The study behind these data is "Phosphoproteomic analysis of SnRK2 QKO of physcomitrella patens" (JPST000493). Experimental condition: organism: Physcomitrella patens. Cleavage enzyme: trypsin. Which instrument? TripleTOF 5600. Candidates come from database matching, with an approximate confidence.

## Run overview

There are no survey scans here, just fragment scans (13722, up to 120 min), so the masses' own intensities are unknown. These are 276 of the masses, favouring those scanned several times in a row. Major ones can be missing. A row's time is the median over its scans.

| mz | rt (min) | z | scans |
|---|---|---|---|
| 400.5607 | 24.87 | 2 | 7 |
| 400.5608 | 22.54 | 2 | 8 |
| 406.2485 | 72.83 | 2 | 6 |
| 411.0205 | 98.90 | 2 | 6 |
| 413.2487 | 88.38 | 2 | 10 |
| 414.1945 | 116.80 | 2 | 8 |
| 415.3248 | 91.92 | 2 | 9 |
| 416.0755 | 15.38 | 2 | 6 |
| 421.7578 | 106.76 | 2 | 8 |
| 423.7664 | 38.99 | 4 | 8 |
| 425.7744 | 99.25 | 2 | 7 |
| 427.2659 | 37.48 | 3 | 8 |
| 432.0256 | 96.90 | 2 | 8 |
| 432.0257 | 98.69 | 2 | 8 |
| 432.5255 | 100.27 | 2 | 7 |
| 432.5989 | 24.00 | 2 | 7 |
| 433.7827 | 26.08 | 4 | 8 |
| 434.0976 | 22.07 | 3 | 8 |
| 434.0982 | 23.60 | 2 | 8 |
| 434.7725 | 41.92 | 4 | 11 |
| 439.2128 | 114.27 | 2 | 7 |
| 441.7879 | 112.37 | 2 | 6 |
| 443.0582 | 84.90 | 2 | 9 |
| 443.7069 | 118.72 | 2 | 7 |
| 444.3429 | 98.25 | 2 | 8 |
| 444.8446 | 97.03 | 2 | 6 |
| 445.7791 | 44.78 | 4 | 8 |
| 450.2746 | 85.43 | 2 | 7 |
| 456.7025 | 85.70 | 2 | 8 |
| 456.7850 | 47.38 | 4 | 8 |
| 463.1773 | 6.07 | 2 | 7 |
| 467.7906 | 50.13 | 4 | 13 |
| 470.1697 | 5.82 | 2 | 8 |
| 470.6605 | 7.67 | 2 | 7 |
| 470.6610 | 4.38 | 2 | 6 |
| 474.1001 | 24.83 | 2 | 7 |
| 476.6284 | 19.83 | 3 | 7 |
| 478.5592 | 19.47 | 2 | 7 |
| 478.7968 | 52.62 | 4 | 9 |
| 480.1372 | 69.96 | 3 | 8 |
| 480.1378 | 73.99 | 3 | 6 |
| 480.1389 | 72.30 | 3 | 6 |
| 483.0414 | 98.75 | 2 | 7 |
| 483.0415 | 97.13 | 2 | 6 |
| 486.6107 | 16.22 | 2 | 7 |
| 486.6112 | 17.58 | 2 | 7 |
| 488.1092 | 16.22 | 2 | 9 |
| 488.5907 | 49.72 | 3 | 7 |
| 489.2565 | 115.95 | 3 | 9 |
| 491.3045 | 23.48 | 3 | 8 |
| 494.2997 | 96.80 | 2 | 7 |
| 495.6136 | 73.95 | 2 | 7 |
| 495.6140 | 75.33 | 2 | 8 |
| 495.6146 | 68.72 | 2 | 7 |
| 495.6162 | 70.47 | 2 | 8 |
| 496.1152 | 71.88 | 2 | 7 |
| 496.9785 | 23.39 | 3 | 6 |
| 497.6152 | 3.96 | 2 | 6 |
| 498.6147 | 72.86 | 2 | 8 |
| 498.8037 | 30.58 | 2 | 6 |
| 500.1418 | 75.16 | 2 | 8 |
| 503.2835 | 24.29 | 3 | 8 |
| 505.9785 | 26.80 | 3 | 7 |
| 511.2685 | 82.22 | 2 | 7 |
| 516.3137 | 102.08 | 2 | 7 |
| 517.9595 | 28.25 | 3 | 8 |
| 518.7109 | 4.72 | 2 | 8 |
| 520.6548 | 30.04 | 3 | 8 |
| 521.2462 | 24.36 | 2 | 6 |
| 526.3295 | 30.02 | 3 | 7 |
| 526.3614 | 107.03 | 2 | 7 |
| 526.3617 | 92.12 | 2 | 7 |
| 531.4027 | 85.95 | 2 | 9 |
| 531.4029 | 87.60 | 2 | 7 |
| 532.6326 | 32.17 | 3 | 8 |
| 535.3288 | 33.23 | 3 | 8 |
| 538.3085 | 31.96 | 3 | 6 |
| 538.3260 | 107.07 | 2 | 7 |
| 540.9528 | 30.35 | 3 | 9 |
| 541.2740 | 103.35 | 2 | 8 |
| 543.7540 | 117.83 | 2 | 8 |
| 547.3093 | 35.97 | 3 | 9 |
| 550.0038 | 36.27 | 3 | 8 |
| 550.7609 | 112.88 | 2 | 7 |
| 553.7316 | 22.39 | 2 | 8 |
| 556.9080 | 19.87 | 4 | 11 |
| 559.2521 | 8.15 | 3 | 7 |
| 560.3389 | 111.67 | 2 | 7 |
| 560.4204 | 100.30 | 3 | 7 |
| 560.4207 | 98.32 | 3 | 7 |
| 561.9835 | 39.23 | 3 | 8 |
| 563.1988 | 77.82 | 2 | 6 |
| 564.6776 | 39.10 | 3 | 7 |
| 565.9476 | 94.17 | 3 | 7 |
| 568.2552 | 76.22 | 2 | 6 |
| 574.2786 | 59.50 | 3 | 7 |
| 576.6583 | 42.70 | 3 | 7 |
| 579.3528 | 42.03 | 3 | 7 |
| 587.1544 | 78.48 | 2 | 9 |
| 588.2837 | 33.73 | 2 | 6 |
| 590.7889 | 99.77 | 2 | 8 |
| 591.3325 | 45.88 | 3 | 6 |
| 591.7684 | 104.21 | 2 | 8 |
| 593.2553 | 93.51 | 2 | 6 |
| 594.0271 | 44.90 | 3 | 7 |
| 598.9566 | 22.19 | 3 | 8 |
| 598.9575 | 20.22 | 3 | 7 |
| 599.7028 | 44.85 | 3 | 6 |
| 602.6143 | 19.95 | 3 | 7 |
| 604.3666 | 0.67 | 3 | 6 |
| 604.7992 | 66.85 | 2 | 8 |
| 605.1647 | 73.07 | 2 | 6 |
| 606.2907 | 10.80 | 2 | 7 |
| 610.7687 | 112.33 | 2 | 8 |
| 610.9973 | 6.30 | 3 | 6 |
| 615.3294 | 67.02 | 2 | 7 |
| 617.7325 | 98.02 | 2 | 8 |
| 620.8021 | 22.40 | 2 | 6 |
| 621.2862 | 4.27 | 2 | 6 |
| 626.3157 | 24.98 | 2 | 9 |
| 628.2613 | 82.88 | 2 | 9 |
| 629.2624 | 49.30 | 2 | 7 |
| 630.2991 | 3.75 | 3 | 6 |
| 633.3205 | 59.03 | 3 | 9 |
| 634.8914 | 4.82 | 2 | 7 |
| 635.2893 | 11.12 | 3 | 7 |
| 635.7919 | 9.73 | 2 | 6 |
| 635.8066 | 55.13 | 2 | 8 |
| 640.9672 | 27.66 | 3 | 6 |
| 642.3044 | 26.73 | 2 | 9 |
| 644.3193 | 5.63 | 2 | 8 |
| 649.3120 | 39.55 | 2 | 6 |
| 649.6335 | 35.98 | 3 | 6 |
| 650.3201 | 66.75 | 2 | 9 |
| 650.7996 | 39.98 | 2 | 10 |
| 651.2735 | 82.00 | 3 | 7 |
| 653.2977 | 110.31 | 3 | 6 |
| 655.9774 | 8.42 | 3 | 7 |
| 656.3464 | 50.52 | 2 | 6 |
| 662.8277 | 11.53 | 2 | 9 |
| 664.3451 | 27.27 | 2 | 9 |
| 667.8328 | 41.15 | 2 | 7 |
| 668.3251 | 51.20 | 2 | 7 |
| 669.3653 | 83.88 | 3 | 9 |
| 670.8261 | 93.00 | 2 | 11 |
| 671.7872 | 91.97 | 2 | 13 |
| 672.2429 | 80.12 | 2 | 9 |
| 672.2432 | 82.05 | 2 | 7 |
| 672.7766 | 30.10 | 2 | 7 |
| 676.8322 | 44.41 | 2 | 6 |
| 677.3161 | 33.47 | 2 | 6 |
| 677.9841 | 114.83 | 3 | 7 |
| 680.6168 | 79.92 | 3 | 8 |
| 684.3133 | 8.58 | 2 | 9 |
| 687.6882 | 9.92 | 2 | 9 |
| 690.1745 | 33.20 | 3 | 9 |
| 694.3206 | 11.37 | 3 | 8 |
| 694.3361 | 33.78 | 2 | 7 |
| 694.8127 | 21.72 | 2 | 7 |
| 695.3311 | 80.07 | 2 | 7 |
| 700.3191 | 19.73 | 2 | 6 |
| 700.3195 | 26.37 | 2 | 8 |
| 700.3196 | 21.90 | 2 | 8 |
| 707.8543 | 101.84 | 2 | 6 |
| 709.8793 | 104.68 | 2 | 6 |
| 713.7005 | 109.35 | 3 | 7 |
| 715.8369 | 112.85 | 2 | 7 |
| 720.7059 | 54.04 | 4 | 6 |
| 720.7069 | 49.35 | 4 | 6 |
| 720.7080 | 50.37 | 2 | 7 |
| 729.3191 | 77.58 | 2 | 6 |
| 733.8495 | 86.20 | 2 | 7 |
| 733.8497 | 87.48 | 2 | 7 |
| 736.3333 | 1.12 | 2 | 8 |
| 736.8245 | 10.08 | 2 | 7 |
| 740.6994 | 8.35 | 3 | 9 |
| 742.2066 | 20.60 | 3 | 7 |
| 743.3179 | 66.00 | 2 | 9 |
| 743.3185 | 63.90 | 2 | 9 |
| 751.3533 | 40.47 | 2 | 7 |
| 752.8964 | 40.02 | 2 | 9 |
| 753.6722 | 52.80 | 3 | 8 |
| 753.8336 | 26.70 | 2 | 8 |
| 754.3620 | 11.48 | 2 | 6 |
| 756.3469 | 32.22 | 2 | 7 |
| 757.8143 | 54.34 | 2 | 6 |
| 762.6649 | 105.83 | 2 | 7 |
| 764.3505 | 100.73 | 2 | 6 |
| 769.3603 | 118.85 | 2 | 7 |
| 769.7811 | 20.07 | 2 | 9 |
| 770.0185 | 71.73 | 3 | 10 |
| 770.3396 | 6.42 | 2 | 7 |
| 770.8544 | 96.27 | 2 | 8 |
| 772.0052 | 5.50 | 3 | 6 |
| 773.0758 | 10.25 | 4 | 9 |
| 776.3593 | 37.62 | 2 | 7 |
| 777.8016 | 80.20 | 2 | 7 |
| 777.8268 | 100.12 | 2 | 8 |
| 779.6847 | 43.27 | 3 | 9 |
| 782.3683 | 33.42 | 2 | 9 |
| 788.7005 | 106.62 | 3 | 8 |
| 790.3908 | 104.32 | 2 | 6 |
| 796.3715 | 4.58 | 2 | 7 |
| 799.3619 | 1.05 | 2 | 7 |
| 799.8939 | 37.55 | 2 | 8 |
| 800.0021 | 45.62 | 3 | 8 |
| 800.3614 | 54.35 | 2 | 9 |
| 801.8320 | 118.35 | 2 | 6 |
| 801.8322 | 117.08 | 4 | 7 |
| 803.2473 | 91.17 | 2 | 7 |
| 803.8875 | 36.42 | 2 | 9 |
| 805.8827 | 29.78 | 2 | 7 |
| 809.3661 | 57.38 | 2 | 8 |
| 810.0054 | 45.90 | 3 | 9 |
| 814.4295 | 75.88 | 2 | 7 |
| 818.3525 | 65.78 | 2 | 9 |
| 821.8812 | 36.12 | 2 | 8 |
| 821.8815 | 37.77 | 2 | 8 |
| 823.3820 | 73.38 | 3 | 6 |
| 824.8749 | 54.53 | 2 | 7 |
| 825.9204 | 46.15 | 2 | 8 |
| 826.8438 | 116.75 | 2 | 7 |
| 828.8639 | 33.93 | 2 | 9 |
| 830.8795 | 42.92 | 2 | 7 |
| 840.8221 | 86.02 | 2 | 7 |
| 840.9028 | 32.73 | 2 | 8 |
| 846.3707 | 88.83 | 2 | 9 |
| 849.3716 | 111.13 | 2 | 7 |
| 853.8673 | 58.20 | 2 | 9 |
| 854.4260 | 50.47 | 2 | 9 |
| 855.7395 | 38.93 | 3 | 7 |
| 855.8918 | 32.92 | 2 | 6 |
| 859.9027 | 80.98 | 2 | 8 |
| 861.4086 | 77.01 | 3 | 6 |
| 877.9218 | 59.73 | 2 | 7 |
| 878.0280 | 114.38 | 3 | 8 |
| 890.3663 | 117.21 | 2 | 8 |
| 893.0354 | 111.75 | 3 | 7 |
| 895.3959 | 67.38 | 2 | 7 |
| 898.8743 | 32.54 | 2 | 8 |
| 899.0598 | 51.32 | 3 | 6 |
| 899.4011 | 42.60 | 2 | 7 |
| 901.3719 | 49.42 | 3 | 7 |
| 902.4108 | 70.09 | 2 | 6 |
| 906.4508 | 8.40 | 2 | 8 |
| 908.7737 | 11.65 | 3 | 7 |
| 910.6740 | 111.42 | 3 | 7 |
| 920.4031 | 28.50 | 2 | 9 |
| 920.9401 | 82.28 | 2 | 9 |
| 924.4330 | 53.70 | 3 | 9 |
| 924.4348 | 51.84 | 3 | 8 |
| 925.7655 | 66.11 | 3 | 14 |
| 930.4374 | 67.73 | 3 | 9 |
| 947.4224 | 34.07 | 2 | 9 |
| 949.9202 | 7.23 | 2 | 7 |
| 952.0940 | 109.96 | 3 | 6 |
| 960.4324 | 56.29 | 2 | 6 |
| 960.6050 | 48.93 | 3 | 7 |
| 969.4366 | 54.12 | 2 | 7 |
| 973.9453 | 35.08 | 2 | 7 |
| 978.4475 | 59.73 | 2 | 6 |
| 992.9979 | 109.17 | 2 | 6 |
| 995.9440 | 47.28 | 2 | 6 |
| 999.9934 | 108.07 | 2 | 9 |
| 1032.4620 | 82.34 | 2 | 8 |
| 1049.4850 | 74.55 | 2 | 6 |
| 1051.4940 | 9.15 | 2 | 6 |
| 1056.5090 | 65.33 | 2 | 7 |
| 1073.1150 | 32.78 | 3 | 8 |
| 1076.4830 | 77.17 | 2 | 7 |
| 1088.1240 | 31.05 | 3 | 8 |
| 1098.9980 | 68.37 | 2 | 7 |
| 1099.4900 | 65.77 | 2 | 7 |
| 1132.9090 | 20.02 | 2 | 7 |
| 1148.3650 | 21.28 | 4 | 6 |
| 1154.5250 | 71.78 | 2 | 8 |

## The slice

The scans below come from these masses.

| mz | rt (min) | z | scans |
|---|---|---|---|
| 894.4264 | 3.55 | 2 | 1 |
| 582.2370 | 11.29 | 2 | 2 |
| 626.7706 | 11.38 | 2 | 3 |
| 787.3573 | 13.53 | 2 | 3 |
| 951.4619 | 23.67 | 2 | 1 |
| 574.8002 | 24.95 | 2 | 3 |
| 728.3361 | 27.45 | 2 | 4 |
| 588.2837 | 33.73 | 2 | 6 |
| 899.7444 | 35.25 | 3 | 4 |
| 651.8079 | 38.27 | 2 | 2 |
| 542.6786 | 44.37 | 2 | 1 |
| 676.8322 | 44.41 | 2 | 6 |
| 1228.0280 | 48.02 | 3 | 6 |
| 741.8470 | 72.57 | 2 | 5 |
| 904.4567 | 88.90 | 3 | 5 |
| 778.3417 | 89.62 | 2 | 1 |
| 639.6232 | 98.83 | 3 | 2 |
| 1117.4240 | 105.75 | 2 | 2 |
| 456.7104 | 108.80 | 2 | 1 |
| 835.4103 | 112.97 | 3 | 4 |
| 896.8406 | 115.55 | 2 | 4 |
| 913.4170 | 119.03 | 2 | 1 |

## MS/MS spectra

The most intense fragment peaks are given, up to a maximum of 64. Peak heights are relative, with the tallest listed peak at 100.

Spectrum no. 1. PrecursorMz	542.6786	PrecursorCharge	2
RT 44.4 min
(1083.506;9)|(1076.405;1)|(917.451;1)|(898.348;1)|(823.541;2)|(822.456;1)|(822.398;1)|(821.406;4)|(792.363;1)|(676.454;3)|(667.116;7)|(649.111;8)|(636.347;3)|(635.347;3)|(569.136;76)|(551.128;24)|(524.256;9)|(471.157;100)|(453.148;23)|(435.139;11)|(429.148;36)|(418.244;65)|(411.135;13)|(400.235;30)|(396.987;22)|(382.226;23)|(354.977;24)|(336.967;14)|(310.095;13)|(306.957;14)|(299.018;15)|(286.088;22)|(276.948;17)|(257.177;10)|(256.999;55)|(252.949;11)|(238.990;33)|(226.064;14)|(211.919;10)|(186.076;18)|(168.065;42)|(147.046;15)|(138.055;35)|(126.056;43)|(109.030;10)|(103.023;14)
Ion assignments: -
Peptide: unassigned

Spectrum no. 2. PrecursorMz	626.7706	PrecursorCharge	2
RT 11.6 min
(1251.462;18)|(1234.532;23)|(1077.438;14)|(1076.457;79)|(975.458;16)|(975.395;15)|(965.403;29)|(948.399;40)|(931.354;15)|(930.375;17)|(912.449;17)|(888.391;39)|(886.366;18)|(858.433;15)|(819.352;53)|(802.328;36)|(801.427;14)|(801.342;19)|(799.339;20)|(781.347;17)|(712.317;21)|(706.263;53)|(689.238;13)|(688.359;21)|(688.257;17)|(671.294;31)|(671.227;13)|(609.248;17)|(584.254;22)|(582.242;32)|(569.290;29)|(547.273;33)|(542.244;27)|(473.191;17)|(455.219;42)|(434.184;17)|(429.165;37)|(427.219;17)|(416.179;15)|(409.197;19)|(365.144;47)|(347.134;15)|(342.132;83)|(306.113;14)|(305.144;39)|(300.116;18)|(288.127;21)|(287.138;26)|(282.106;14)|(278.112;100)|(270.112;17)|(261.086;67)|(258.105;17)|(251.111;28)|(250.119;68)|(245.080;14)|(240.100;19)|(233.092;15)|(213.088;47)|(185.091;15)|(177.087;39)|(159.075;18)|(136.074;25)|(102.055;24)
Ion assignments: {"177.087": "y2 +SA", "305.144": "y3 +Q", "434.184": "y4 +E", "547.273": "y5 +L", "888.391": "y8 +PDE", "278.112": "b2 +NY", "365.144": "b3 +S", "706.263": "b6 +PDE", "819.352": "b7 +L", "948.399": "b8 +E", "1076.457": "b9 +Q", "159.075": "y2-18", "287.138": "y3-18", "416.179": "y4-18", "261.086": "b2-17", "347.134": "b3-18", "688.257": "b6-18", "689.238": "b6-17", "801.342": "b7-18", "802.328": "b7-17", "930.375": "b8-18", "931.354": "b8-17", "250.119": "a2", "185.091": "int(SP)", "213.088": "int(PD)", "258.105": "int(EQ)", "282.106": "int(SPD-18)", "300.116": "int(SPD)", "584.254": "int(PDELE)", "712.317": "int(PDELEQ)", "102.055": "immonium E", "136.074": "immonium Y"}
Peptide: NYSPDELEQSA, probability 0.99

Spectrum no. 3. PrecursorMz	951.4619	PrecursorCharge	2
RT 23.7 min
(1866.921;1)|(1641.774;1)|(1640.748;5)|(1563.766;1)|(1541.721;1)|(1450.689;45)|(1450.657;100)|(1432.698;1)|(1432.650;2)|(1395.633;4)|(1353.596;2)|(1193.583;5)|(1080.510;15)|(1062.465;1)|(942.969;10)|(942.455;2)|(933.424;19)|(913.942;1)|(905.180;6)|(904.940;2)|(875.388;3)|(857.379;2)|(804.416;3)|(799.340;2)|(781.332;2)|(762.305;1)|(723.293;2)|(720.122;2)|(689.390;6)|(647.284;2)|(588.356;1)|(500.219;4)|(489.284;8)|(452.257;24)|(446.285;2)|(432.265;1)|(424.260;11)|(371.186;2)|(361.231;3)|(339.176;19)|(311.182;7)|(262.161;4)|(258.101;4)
Ion assignments: -
Peptide: not identified

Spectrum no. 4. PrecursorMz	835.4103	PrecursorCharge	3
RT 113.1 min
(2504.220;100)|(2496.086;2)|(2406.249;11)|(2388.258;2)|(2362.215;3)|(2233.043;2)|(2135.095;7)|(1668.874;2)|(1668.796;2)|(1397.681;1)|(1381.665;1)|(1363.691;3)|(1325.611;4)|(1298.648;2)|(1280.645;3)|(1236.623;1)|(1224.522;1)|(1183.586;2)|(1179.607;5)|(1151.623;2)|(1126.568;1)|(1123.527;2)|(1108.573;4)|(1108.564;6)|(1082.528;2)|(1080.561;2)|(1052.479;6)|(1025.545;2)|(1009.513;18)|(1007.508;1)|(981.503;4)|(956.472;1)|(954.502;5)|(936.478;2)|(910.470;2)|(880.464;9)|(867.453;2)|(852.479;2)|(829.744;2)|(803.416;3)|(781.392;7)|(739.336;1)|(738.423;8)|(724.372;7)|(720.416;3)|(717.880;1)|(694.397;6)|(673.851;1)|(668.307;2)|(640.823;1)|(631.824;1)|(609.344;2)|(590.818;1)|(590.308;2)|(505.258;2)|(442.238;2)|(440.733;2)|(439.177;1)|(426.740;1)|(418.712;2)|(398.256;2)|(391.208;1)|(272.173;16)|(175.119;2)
Ion assignments: {"175.119": "y1 +R", "272.173": "y2 +P", "439.177": "y3 +S[+79.9663]", "668.307": "y5 +KT", "739.336": "y6 +A", "418.712": "y7^2 +P", "1052.479": "y9 +SE", "1123.527": "y10 +A", "1325.611": "y12 +TT", "398.256": "b4", "609.344": "b6 +PN", "724.372": "b7 +D", "781.392": "b8 +G", "391.208": "b8^2", "880.464": "b9 +V", "440.733": "b9^2", "1009.513": "b10 +E", "505.258": "b10^2", "1108.573": "b11 +V", "1179.607": "b12 +A", "590.308": "b12^2", "1280.645": "b13 +T", "640.823": "b13^2", "1668.796": "b17", "2233.043": "b22", "442.238": "y4-98", "738.423": "y7-98", "867.453": "y8-98", "954.502": "y9-98", "1025.545": "y10-98", "1126.568": "y11-98", "1298.648": "y13-98", "956.472": "y19-98^2", "631.824": "b13-18^2", "1363.691": "b14-18", "717.880": "b15-18^2", "2135.095": "b22-98", "981.503": "a10", "829.744": "p-17^3", "2504.220": "p"}
Peptide: RLAGPNDGVEVATTASEPAKTS[+79.9663]PR, probability 0.95

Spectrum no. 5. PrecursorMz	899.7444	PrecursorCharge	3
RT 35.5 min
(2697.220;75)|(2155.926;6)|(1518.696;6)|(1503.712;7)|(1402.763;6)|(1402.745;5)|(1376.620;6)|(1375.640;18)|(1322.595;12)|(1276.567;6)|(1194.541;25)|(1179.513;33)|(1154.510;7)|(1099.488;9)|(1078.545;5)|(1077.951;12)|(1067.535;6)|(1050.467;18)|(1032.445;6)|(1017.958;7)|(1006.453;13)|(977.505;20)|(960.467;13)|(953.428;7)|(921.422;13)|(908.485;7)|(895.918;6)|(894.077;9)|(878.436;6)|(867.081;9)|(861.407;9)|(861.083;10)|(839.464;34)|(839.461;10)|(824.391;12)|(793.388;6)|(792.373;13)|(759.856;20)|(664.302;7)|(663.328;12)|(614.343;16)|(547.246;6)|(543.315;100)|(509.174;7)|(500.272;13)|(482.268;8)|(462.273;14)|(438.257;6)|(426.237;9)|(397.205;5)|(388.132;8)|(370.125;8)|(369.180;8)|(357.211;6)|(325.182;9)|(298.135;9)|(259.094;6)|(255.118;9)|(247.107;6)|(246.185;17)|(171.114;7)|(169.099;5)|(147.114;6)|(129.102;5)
Ion assignments: {"147.114": "y1 +K", "246.185": "y2 +V", "543.315": "y5 +PAE", "614.343": "y6 +A", "839.461": "y8 +PQ", "1006.453": "y9 +S[+79.9663]", "547.246": "y10^2 +S", "1194.541": "y11 +T", "1322.595": "y12 +Q", "1518.696": "y14 +PV", "759.856": "y14^2", "824.391": "y15^2 +E", "953.428": "y17^2 +EE", "1017.958": "y18^2 +E", "1099.488": "y19^2 +Y", "171.114": "b2 +AV", "500.272": "b5 +ISE", "663.328": "b6 +Y", "792.373": "b7 +E", "921.422": "b8 +E", "1050.467": "b9 +E", "1179.513": "b10 +E", "1276.567": "b11 +P", "1375.640": "b12 +V", "1503.712": "b13 +Q", "129.102": "y1-18", "357.211": "y3-18", "908.485": "y9-98", "482.268": "b5-18", "1032.445": "b9-18", "867.081": "p-98^3", "894.077": "p-17^3", "2697.220": "p", "169.099": "int(AP)", "259.094": "int(EE)", "369.180": "int(APAE)", "426.237": "int(PVQT)"}
Peptide: AVISEYEEEEPVQTSS[+79.9663]PQAPAEVK, probability 0.98

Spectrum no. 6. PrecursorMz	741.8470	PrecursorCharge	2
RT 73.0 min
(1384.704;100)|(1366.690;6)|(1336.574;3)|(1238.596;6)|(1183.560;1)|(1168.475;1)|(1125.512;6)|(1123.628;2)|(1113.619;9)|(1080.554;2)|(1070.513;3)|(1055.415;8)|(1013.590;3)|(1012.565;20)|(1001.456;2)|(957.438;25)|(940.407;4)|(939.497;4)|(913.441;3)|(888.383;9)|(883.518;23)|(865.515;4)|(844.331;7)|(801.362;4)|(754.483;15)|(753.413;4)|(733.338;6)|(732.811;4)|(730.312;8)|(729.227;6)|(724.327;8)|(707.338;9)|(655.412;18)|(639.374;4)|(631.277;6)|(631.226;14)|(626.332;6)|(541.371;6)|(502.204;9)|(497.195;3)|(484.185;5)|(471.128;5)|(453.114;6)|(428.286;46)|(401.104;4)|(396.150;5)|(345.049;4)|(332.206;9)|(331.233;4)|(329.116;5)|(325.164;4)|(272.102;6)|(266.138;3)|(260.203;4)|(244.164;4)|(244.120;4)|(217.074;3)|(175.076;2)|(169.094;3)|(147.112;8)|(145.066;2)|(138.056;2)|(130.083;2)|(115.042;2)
Ion assignments: {"147.112": "y1 +K", "331.233": "y3 +LA", "428.286": "y4 +P", "541.371": "y5 +L", "1055.415": "b8", "1336.574": "b11 +PLA", "957.438": "b8-98", "1238.596": "b11-98", "733.338": "p-17^2"}
Peptide: DS[+79.9663]S[+79.9663]HRAKLPLAK, probability 0.55

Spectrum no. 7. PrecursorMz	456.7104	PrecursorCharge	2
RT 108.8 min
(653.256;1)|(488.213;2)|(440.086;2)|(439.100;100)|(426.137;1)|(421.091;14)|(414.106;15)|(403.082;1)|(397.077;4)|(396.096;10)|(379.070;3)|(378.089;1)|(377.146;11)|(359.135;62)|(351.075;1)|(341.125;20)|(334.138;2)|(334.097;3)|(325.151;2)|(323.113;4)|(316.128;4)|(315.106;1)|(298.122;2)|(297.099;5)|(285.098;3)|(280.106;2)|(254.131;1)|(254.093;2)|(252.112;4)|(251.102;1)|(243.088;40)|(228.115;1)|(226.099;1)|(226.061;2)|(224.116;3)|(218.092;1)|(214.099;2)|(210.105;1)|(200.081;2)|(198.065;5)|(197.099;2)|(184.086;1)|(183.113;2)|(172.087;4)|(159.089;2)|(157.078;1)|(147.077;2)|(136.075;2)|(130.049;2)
Ion assignments: -
Peptide: unidentified

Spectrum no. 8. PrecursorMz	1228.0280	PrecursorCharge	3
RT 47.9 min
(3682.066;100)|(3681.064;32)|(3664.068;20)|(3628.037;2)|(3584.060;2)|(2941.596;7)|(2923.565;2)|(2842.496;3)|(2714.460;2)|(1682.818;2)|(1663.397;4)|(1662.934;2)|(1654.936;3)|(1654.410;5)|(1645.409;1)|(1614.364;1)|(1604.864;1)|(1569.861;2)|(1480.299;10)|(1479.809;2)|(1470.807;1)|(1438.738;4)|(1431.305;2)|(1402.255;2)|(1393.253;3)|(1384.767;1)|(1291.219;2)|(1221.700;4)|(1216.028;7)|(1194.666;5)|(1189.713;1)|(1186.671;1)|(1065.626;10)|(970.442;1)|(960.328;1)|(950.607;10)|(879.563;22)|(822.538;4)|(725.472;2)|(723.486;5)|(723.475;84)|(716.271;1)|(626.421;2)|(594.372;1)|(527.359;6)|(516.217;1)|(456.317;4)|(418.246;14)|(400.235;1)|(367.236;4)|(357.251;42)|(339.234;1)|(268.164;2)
Ion assignments: -
Peptide: unassigned

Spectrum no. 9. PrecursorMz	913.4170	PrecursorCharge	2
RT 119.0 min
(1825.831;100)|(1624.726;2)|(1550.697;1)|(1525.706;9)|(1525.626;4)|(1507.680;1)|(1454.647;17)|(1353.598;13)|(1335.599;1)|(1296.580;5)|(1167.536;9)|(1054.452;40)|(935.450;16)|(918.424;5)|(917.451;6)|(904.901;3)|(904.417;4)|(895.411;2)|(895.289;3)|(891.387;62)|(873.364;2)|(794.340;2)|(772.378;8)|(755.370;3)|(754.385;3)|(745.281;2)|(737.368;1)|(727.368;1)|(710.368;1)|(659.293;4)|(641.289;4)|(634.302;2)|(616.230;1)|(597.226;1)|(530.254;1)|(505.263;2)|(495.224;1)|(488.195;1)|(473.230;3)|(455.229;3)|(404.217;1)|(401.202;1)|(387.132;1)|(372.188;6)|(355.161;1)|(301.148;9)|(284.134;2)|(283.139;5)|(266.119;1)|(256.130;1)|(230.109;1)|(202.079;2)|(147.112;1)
Ion assignments: {"147.112": "y1 +K", "404.217": "y3 +QE", "505.263": "y4 +T", "634.302": "y5 +E", "794.340": "y6 +C[+57.0215]", "891.387": "y7 +P", "1054.452": "y8 +Y", "1167.536": "y9 +L", "1296.580": "y10 +E", "1353.598": "y11 +G", "1454.647": "y12 +T", "1525.706": "y13 +A", "1624.726": "y14 +V", "202.079": "b2 +NS", "301.148": "b3 +V", "372.188": "b4 +A", "473.230": "b5 +T", "530.254": "b6 +G", "659.293": "b7 +E", "772.378": "b8 +L", "935.450": "b9 +Y", "1550.697": "b14", "873.364": "y7-18", "1335.599": "y11-18", "1507.680": "y13-18", "283.139": "b3-18", "355.161": "b4-17", "455.229": "b5-18", "641.289": "b7-18", "754.385": "b8-18", "755.370": "b8-17", "917.451": "b9-18", "918.424": "b9-17", "904.417": "p-18^2", "904.901": "p-17^2", "1825.831": "p", "387.132": "int(PC[+57.0215]E)", "401.202": "int(TGEL)", "488.195": "int(ETQE)", "745.281": "int(PC[+57.0215]ETQE)"}
Peptide: NSVATGELYPC[+57.0215]ETQEK, probability 0.99

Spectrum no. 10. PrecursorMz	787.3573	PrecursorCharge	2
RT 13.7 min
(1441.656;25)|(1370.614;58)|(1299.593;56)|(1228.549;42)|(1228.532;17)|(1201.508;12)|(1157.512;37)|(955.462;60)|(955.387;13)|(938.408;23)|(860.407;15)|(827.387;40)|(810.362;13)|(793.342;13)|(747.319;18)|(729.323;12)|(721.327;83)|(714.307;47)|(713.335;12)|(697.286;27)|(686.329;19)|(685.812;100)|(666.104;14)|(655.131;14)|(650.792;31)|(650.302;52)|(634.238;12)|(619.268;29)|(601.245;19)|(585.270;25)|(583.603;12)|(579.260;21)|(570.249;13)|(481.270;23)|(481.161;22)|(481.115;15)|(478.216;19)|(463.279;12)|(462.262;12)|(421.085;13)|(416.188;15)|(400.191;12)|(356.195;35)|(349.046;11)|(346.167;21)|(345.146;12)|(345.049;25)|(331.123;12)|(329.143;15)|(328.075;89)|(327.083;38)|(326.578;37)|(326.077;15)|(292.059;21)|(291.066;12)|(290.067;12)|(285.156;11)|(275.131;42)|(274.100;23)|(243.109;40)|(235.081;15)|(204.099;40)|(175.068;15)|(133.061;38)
Ion assignments: {"133.061": "y1 +N", "204.099": "y2 +A", "275.131": "y3 +A", "346.167": "y4 +A", "619.268": "y7 +SDA", "747.319": "y8 +Q", "860.407": "y9 +L", "243.109": "b2 +NQ", "356.195": "b3 +L", "585.270": "b5 +ND", "714.307": "b6 +E", "827.387": "b7 +L", "955.462": "b8 +Q", "1157.512": "b10 +SD", "1228.549": "b11 +A", "1299.593": "b12 +A", "1370.614": "b13 +A", "1441.656": "b14 +A", "329.143": "y4-17", "729.323": "y8-18", "1201.508": "y12-17", "697.286": "b6-17", "810.362": "b7-17", "938.408": "b8-17", "285.156": "int(AAAA)", "331.123": "int(QSD)"}
Peptide: NQLNDELQSDAAAAN, probability 0.99

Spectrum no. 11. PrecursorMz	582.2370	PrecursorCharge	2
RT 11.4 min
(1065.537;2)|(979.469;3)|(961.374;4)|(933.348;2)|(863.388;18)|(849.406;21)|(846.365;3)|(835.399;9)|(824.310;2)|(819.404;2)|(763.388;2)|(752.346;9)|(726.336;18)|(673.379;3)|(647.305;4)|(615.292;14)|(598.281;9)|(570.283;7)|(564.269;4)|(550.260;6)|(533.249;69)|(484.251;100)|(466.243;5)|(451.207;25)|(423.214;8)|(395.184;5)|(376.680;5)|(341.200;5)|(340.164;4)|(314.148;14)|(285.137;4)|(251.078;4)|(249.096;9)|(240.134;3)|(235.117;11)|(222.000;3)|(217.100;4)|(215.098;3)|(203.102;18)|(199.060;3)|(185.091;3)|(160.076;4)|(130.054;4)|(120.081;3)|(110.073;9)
Ion assignments: {"203.102": "y2 +PS", "340.164": "y3 +H", "615.292": "y5 +FQ", "752.346": "y6 +H", "376.680": "y6^2", "849.406": "y7 +P", "824.310": "b6", "961.374": "b7 +H", "185.091": "y2-18", "217.100": "b2-98", "314.148": "b3-98", "451.207": "b4-98", "598.281": "b5-98", "726.336": "b6-98", "863.388": "b7-98", "533.249": "p-98^2", "285.137": "int(HF)", "647.305": "int(PHFQH)", "110.073": "immonium H", "120.081": "immonium F"}
Peptide: S[+79.9663]FPHFQHPS, probability 0.99

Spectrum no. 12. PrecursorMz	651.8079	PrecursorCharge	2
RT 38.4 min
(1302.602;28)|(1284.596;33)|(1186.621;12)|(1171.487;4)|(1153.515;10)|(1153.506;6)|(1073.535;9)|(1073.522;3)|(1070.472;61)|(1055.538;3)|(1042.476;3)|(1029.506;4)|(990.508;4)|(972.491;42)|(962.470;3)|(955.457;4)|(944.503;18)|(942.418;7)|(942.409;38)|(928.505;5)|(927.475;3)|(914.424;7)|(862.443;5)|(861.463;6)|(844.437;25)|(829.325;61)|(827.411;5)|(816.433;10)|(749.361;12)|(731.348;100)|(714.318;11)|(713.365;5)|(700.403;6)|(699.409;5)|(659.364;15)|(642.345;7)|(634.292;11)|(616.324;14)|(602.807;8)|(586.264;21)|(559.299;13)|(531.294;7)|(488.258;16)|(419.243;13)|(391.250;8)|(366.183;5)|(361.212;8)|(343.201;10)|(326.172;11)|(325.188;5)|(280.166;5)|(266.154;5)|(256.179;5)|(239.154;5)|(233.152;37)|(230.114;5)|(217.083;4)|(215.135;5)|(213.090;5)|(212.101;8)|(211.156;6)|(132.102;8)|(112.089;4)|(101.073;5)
Ion assignments: {"132.102": "y1 +L", "233.152": "y2 +T", "361.212": "y3 +Q", "256.179": "b2 +RV", "419.243": "b3 +Y", "829.325": "b7", "942.409": "b8 +I", "1070.472": "b9 +Q", "586.264": "b10^2 +T", "343.201": "y3-18", "239.154": "b2-17", "488.258": "b4-98", "559.299": "b5-98", "616.324": "b6-98", "731.348": "b7-98", "366.183": "b7-98^2", "844.437": "b8-98", "972.491": "b9-98", "1073.535": "b10-98", "1153.506": "b10-18", "391.250": "a3", "914.424": "a8", "1042.476": "a9", "230.114": "int(QT)", "101.073": "immonium Q"}
Peptide: RVYS[+79.9663]AGDIQTL, probability 0.99

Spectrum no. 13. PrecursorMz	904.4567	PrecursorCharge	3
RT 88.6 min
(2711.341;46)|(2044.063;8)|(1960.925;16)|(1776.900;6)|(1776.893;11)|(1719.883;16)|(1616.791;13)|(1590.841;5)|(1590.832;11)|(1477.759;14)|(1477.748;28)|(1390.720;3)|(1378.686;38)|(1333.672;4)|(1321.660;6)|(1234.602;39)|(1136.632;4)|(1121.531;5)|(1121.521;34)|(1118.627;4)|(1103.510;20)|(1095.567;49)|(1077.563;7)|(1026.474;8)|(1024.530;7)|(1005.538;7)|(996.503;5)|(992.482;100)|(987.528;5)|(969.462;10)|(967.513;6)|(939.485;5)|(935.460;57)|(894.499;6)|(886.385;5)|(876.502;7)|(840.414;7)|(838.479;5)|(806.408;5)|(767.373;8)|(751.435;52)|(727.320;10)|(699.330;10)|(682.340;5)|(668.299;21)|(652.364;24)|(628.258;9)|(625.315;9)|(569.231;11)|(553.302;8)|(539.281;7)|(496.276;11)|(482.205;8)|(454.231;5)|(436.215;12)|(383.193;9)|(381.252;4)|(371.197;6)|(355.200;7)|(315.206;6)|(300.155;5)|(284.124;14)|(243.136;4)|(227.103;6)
Ion assignments: {"315.206": "y3 +PAK", "482.205": "y4 +S[+79.9663]", "569.231": "y5 +S", "668.299": "y6 +V", "767.373": "y7 +V", "935.460": "y9 +PA", "992.482": "y10 +G", "1121.521": "y11 +E", "1234.602": "y12 +I", "1333.672": "y13 +V", "1390.720": "y14 +G", "1616.791": "y16 +PE", "1960.925": "y20", "371.197": "b4", "539.281": "b6 +PA", "652.364": "b7 +L", "751.435": "b8 +V", "838.479": "b9 +S", "967.513": "b10 +E", "1024.530": "b11 +G", "1095.567": "b12 +A", "1321.660": "b14 +PE", "1378.686": "b15 +G", "1477.759": "b16 +V", "1590.841": "b17 +I", "1719.883": "b18 +E", "1776.900": "b19 +G", "2044.063": "b22 +PAV", "894.499": "y10-98", "1103.510": "y11-18", "1136.632": "y12-98", "1077.563": "b12-18", "2711.341": "p", "227.103": "int(PE)", "243.136": "int(IE)", "284.124": "int(DPA)", "300.155": "int(IEG)", "381.252": "int(PALV)", "383.193": "int(VDPA)", "496.276": "int(PEGVI)"}
Peptide: VGVDPALVSEGAPEGVIEGPAVVSS[+79.9663]PAK, probability 0.95

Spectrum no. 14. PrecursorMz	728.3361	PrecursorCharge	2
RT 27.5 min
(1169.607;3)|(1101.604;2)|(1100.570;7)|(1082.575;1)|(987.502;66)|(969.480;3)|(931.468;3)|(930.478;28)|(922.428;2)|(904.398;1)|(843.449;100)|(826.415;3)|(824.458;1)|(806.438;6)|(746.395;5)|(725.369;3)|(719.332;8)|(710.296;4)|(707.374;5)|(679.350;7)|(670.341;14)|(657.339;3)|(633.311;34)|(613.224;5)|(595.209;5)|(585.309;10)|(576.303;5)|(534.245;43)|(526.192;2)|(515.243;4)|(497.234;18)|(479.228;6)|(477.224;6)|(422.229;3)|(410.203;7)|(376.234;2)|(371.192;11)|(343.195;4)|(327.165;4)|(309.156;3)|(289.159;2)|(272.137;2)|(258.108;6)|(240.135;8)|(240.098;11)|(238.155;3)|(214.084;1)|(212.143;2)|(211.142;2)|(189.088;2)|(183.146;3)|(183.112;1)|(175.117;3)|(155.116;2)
Ion assignments: {"175.117": "y1 +R", "289.159": "y2 +N", "477.224": "y4 +GM", "534.245": "y5 +G", "633.311": "y6 +V", "746.395": "y7 +I", "843.449": "y8 +P", "422.229": "y8^2", "930.478": "y9 +S", "987.502": "y10 +G", "1100.570": "y11 +L", "189.088": "b2 +ST", "526.192": "b5 +S[+79.9663]LG", "613.224": "b6 +S", "922.428": "b9 +PIV", "272.137": "y2-17", "826.415": "y8-17", "969.480": "y10-18", "1082.575": "y11-18", "1169.607": "y12-98", "585.309": "y12-98^2", "258.108": "b3-98", "371.192": "b4-98", "515.243": "b6-98", "595.209": "b6-18", "725.369": "b8-98", "824.458": "b9-98", "679.350": "p-98^2", "719.332": "p-18^2", "211.142": "int(PI)"}
Peptide: STS[+79.9663]LGSPIVGGMNR, probability 0.98

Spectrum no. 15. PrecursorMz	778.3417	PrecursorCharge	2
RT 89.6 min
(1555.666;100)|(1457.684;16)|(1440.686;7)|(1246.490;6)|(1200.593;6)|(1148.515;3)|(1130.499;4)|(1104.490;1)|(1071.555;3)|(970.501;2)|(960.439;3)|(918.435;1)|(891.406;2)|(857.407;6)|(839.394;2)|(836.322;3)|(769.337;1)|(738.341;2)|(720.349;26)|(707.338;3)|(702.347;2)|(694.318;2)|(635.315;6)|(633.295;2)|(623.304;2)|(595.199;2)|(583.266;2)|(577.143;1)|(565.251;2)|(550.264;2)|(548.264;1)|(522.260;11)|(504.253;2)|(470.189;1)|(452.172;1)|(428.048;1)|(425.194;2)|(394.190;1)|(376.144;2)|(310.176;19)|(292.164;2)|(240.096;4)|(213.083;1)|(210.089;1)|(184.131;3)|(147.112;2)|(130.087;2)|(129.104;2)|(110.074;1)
Ion assignments: {"147.112": "y1 +K", "310.176": "y2 +Y", "522.260": "y4 +PD", "623.304": "y5 +T", "720.349": "y6 +P", "857.407": "y7 +H", "970.501": "y8 +I", "1071.555": "y9 +T", "1200.593": "y10 +E", "836.322": "b7", "1246.490": "b11", "129.104": "y1-18", "130.087": "y1-17", "292.164": "y2-18", "504.253": "y4-18", "702.347": "y6-18", "839.394": "y7-18", "635.315": "y11-98^2", "738.341": "b7-98", "1148.515": "b11-98", "769.337": "p-18^2", "1555.666": "p", "110.074": "immonium H"}
Peptide: STS[+79.9663]ETIHPTPDYK, probability 0.60 or S[+79.9663]TSETIHPTPDYK, probability 0.25
The doubt is over which residue is modified.

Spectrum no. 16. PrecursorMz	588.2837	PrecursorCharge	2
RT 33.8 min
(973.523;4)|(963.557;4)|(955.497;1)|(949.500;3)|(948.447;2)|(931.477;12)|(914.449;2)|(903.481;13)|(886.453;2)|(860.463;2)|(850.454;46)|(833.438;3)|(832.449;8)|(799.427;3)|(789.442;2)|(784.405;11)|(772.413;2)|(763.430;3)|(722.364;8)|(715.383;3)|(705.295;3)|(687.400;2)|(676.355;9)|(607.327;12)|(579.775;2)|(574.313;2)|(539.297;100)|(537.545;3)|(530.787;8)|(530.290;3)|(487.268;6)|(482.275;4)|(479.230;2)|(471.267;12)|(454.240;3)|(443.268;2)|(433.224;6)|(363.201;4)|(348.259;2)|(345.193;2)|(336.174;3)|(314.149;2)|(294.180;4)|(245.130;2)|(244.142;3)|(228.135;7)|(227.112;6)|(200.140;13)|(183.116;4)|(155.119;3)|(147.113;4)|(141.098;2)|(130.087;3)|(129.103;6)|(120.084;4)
Ion assignments: {"147.113": "y1 +K", "294.180": "y2 +F", "705.295": "y5 +PFS[+79.9663]", "948.447": "y7 +SR", "228.135": "b2 +NL", "471.267": "b4 +SR", "715.383": "b6 +PF", "129.103": "y1-18", "130.087": "y1-17", "363.201": "y3-98", "607.327": "y5-98", "763.430": "y6-98", "850.454": "y7-98", "963.557": "y8-98", "482.275": "y8-98^2", "454.240": "b4-17", "784.405": "b7-98", "931.477": "b8-98", "200.140": "a2", "539.297": "p-98^2", "579.775": "p-17^2", "244.142": "int(SR)", "245.130": "int(PF)"}
Peptide: NLSRPFS[+79.9663]FK, probability 0.99

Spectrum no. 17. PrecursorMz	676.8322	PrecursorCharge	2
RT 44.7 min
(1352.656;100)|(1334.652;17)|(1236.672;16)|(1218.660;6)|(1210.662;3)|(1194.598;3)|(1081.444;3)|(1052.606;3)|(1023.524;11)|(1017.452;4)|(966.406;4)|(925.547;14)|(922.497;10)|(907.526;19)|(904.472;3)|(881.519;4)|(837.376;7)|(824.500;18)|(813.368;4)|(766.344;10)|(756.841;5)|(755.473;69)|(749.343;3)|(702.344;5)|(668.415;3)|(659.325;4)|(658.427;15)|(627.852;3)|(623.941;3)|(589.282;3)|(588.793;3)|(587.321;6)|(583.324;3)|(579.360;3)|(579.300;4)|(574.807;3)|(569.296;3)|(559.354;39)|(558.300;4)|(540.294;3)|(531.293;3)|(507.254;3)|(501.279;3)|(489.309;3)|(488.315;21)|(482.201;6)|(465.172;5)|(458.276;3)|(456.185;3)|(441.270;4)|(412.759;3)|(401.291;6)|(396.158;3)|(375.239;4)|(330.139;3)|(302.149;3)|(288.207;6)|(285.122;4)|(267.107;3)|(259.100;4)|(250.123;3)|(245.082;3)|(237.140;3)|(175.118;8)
Ion assignments: {"175.118": "y1 +R", "288.207": "y2 +L", "401.291": "y3 +L", "488.315": "y4 +S", "559.354": "y5 +A", "658.427": "y6 +V", "755.473": "y7 +P", "1023.524": "y9 +TS[+79.9663]", "569.296": "y10^2 +N", "1194.598": "y11 +G", "330.139": "b4", "824.500": "y8-98", "904.472": "y8-18", "412.759": "y8-98^2", "925.547": "y9-98", "588.793": "y11-18^2", "589.282": "y11-17^2", "302.149": "a4", "627.852": "p-98^2", "1352.656": "p", "465.172": "int(TS[+79.9663]PV)"}
Peptide: ASGNTS[+79.9663]PVASLLR, probability 0.99

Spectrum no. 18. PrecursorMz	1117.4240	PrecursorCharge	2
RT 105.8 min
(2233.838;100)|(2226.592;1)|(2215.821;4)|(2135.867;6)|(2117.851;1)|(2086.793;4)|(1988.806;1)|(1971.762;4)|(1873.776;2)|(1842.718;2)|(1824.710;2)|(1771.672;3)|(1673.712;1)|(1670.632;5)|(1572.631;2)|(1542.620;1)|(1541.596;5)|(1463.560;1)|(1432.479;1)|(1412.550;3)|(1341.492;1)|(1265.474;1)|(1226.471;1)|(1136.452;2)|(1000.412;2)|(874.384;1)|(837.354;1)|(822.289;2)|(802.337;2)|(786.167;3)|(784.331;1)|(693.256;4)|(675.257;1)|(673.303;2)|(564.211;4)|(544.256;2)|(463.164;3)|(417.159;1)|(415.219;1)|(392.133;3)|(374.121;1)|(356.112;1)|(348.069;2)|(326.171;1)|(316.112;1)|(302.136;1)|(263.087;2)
Ion assignments: {"263.087": "y2 +DE", "392.133": "y3 +E", "463.164": "y4 +A", "564.211": "y5 +T", "693.256": "y6 +E", "822.289": "y7 +E", "1136.452": "y10 +KDA", "1432.479": "y12 +S[+79.9663]E", "415.219": "b4", "544.256": "b5 +E", "673.303": "b6 +E", "802.337": "b7 +E", "1226.471": "b10 +S[+79.9663]EK", "1341.492": "b11 +D", "1412.550": "b12 +A", "1541.596": "b13 +E", "1670.632": "b14 +E", "1771.672": "b15 +T", "1842.718": "b16 +A", "1971.762": "b17 +E", "2086.793": "b18 +D", "374.121": "y3-18", "675.257": "y6-18", "1463.560": "y13-98", "326.171": "b3-18", "784.331": "b7-18", "1000.412": "b9-98", "1572.631": "b14-98", "1673.712": "b15-98", "837.354": "b15-98^2", "1824.710": "b16-18", "1873.776": "b17-98", "1988.806": "b18-98", "2233.838": "p", "302.136": "int(TEA)", "316.112": "int(DAE)", "417.159": "int(TAED)"}
Peptide: LTEAEEES[+79.9663]EKDAEETAEDE, probability 0.99

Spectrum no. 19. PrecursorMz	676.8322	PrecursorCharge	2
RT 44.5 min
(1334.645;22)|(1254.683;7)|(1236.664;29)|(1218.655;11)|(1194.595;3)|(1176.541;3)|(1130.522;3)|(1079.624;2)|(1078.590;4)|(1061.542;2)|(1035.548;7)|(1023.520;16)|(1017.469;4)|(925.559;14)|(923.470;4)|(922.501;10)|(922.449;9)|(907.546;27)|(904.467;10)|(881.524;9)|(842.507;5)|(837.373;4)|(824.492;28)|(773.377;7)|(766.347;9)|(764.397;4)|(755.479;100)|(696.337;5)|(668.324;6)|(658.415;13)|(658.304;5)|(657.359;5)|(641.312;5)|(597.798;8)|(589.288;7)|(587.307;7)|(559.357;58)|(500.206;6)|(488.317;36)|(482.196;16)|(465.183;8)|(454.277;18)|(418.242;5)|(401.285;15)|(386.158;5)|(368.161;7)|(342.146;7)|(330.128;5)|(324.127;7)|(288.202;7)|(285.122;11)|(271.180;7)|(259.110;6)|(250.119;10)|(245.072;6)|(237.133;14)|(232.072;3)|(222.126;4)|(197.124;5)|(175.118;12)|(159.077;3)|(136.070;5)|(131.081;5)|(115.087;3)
Same precursor as scan 17 and at about the same time. Recurring here: that scan's y2, y3, y4, y5, y6, y7, y9 and y11.
Ion assignments: {"175.118": "y1 +R", "288.202": "y2 +L", "401.285": "y3 +L", "488.317": "y4 +S", "559.357": "y5 +A", "658.415": "y6 +V", "755.479": "y7 +P", "1023.520": "y9 +TS[+79.9663]", "1194.595": "y11 +GN", "597.798": "y11^2", "641.312": "y12^2 +S", "159.077": "b2 +AS", "271.180": "y2-17", "824.492": "y8-98", "904.467": "y8-18", "925.559": "y9-98", "589.288": "y11-17^2", "500.206": "b6-98", "696.337": "b8-98", "131.081": "a2", "668.324": "p-17^2"}
Peptide: ASGNTS[+79.9663]PVASLLR, probability 0.65 or ASGNT[+79.9663]SPVASLLR, probability 0.35
The doubt is over which residue is modified.

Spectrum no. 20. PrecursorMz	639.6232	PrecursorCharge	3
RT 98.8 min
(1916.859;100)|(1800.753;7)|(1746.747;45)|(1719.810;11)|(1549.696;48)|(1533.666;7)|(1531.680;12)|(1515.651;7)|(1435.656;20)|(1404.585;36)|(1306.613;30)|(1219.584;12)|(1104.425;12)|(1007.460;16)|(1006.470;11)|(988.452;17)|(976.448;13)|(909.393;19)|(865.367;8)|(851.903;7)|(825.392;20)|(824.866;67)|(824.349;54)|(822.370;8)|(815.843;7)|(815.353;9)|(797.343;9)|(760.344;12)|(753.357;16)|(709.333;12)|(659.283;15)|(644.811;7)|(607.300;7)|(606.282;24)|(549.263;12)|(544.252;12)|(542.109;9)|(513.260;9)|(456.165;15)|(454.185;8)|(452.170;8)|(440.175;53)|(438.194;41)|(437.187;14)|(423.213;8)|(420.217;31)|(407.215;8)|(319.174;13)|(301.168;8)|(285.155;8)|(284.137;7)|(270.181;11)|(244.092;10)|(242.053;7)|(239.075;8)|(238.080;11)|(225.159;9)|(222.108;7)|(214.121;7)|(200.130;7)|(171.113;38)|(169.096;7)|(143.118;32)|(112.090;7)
Ion assignments: {"319.174": "y3 +SGR", "420.217": "y4 +T", "549.263": "y5 +E", "606.282": "y6 +G", "753.357": "y7 +F", "1104.425": "y10 +PSS[+79.9663]", "659.283": "y12^2 +GR", "1404.585": "y13 +S", "824.349": "y15^2 +NE", "1746.747": "y16 +V", "909.393": "y17^2 +A", "171.113": "b2 +VA", "270.181": "b3 +V", "513.260": "b5 +NE", "407.215": "b8^2 +SGR", "822.370": "y8-98", "452.170": "y8-17^2", "1006.470": "y10-98", "1219.584": "y12-98", "1306.613": "y13-98", "1435.656": "y14-98", "1549.696": "y15-98", "865.367": "y16-17^2", "1719.810": "y17-98", "1800.753": "y17-17", "607.300": "b12-98^2", "143.118": "a2", "1916.859": "p", "244.092": "int(NE)", "285.155": "int(AVN)"}
Peptide: VAVNESGRPSS[+79.9663]FGETSGR, probability 0.85 or VAVNESGRPS[+79.9663]SFGETSGR, probability 0.10
The doubt is over which residue is modified.

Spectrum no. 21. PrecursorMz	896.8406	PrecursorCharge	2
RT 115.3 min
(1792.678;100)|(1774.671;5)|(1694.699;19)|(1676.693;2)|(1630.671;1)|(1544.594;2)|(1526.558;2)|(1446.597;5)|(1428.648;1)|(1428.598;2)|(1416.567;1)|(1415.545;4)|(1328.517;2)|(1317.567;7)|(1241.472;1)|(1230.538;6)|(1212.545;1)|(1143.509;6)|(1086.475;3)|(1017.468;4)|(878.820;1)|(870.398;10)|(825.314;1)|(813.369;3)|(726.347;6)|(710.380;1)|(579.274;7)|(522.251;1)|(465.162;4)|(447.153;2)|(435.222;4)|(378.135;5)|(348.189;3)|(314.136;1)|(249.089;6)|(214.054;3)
Ion assignments: {"348.189": "y4", "435.222": "y5 +S", "522.251": "y6 +S", "579.274": "y7 +G", "726.347": "y8 +F", "813.369": "y9 +S", "870.398": "y10 +G", "1017.468": "y11 +F", "1241.472": "y13 +GS[+79.9663]", "1328.517": "y14 +S", "1415.545": "y15 +S", "1544.594": "y16 +E", "249.089": "b2 +TM[+15.9949]", "378.135": "b3 +E", "465.162": "b4 +S", "1086.475": "y12-98", "1143.509": "y13-98", "1230.538": "y14-98", "1317.567": "y15-98", "1446.597": "y16-98", "1526.558": "y16-18", "314.136": "b3-64", "447.153": "b4-18", "825.314": "b8-98", "1792.678": "p"}
Peptide: TM[+15.9949]ESSGS[+79.9663]FGSFGSSGGSK, probability 0.95

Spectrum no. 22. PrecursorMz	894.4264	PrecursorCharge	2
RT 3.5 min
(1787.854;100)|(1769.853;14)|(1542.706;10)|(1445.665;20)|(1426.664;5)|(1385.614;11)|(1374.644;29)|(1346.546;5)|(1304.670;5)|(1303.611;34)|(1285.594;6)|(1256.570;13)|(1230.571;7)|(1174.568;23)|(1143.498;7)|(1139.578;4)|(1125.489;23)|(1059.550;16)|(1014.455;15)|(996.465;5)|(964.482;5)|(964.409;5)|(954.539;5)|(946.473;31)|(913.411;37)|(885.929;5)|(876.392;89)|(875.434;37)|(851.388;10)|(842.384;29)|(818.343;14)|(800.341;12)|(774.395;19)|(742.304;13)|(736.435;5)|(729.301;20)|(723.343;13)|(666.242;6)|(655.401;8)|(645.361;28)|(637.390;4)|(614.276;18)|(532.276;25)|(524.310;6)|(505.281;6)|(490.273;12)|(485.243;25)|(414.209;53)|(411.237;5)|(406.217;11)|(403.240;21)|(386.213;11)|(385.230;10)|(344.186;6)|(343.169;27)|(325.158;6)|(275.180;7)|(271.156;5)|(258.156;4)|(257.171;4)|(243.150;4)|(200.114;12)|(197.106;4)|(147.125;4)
Ion assignments: {"875.434": "y8", "946.473": "y9 +A", "1059.550": "y10 +L", "1174.568": "y11 +D", "614.276": "b4", "729.301": "b5 +D", "842.384": "b6 +L", "913.411": "b7 +A", "1139.578": "b9 +LI", "1787.854": "p"}
Peptide: LY[+79.9663]RTDLALILC[+57.0215]AGDN, probability 0.90

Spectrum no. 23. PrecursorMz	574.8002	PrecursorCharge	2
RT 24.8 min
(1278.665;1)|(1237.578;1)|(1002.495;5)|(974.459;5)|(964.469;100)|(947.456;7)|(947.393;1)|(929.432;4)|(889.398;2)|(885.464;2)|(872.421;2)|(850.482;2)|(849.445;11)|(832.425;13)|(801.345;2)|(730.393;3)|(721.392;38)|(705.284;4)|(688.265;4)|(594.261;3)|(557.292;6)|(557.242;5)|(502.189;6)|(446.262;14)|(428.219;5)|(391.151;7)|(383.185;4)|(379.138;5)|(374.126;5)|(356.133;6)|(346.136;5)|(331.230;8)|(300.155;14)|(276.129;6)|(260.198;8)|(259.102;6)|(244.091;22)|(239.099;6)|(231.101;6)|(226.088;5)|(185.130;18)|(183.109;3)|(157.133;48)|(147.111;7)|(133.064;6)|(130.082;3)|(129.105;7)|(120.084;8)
Ion assignments: {"147.111": "y1 +K", "260.198": "y2 +L", "331.230": "y3 +A", "446.262": "y4 +D", "721.392": "y6 +FQ", "849.445": "y7 +Q", "964.469": "y8 +D", "185.130": "b2 +AI", "300.155": "b3 +D", "428.219": "b4 +Q", "889.398": "b8", "1002.495": "b9 +L", "557.292": "y5-17", "832.425": "y7-17", "947.456": "y8-17", "801.345": "b7-17", "157.133": "a2", "244.091": "int(DQ)"}
Peptide: AIDQFQDALK, probability 0.99

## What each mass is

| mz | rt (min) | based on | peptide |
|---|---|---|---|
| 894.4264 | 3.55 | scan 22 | LY[+79.9663]RTDLALILC[+57.0215]AGDN |
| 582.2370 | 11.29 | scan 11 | S[+79.9663]FPHFQHPS |
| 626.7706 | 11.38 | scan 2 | NYSPDELEQSA |
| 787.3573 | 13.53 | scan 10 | NQLNDELQSDAAAAN |
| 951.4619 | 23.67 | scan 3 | unknown |
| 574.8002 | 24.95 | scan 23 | AIDQFQDALK |
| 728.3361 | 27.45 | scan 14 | STS[+79.9663]LGSPIVGGMNR |
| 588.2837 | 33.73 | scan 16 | NLSRPFS[+79.9663]FK |
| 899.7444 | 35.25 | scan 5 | AVISEYEEEEPVQTSS[+79.9663]PQAPAEVK |
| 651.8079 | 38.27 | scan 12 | RVYS[+79.9663]AGDIQTL |
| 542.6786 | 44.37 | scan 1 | unknown |
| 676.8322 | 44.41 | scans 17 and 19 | ASGNTS[+79.9663]PVASLLR |
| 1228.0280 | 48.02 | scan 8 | unknown |
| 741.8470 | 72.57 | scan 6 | DS[+79.9663]S[+79.9663]HRAKLPLAK (uncertain) |
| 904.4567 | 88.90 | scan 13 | VGVDPALVSEGAPEGVIEGPAVVSS[+79.9663]PAK |
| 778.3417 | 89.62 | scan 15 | STS[+79.9663]ETIHPTPDYK (site uncertain) |
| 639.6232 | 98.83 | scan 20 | VAVNESGRPSS[+79.9663]FGETSGR (site uncertain) |
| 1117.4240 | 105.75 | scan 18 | LTEAEEES[+79.9663]EKDAEETAEDE |
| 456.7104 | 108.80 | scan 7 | unknown |
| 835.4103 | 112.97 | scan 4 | RLAGPNDGVEVATTASEPAKTS[+79.9663]PR |
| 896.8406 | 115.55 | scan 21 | TM[+15.9949]ESSGS[+79.9663]FGSFGSSGGSK |
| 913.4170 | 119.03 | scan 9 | NSVATGELYPC[+57.0215]ETQEK |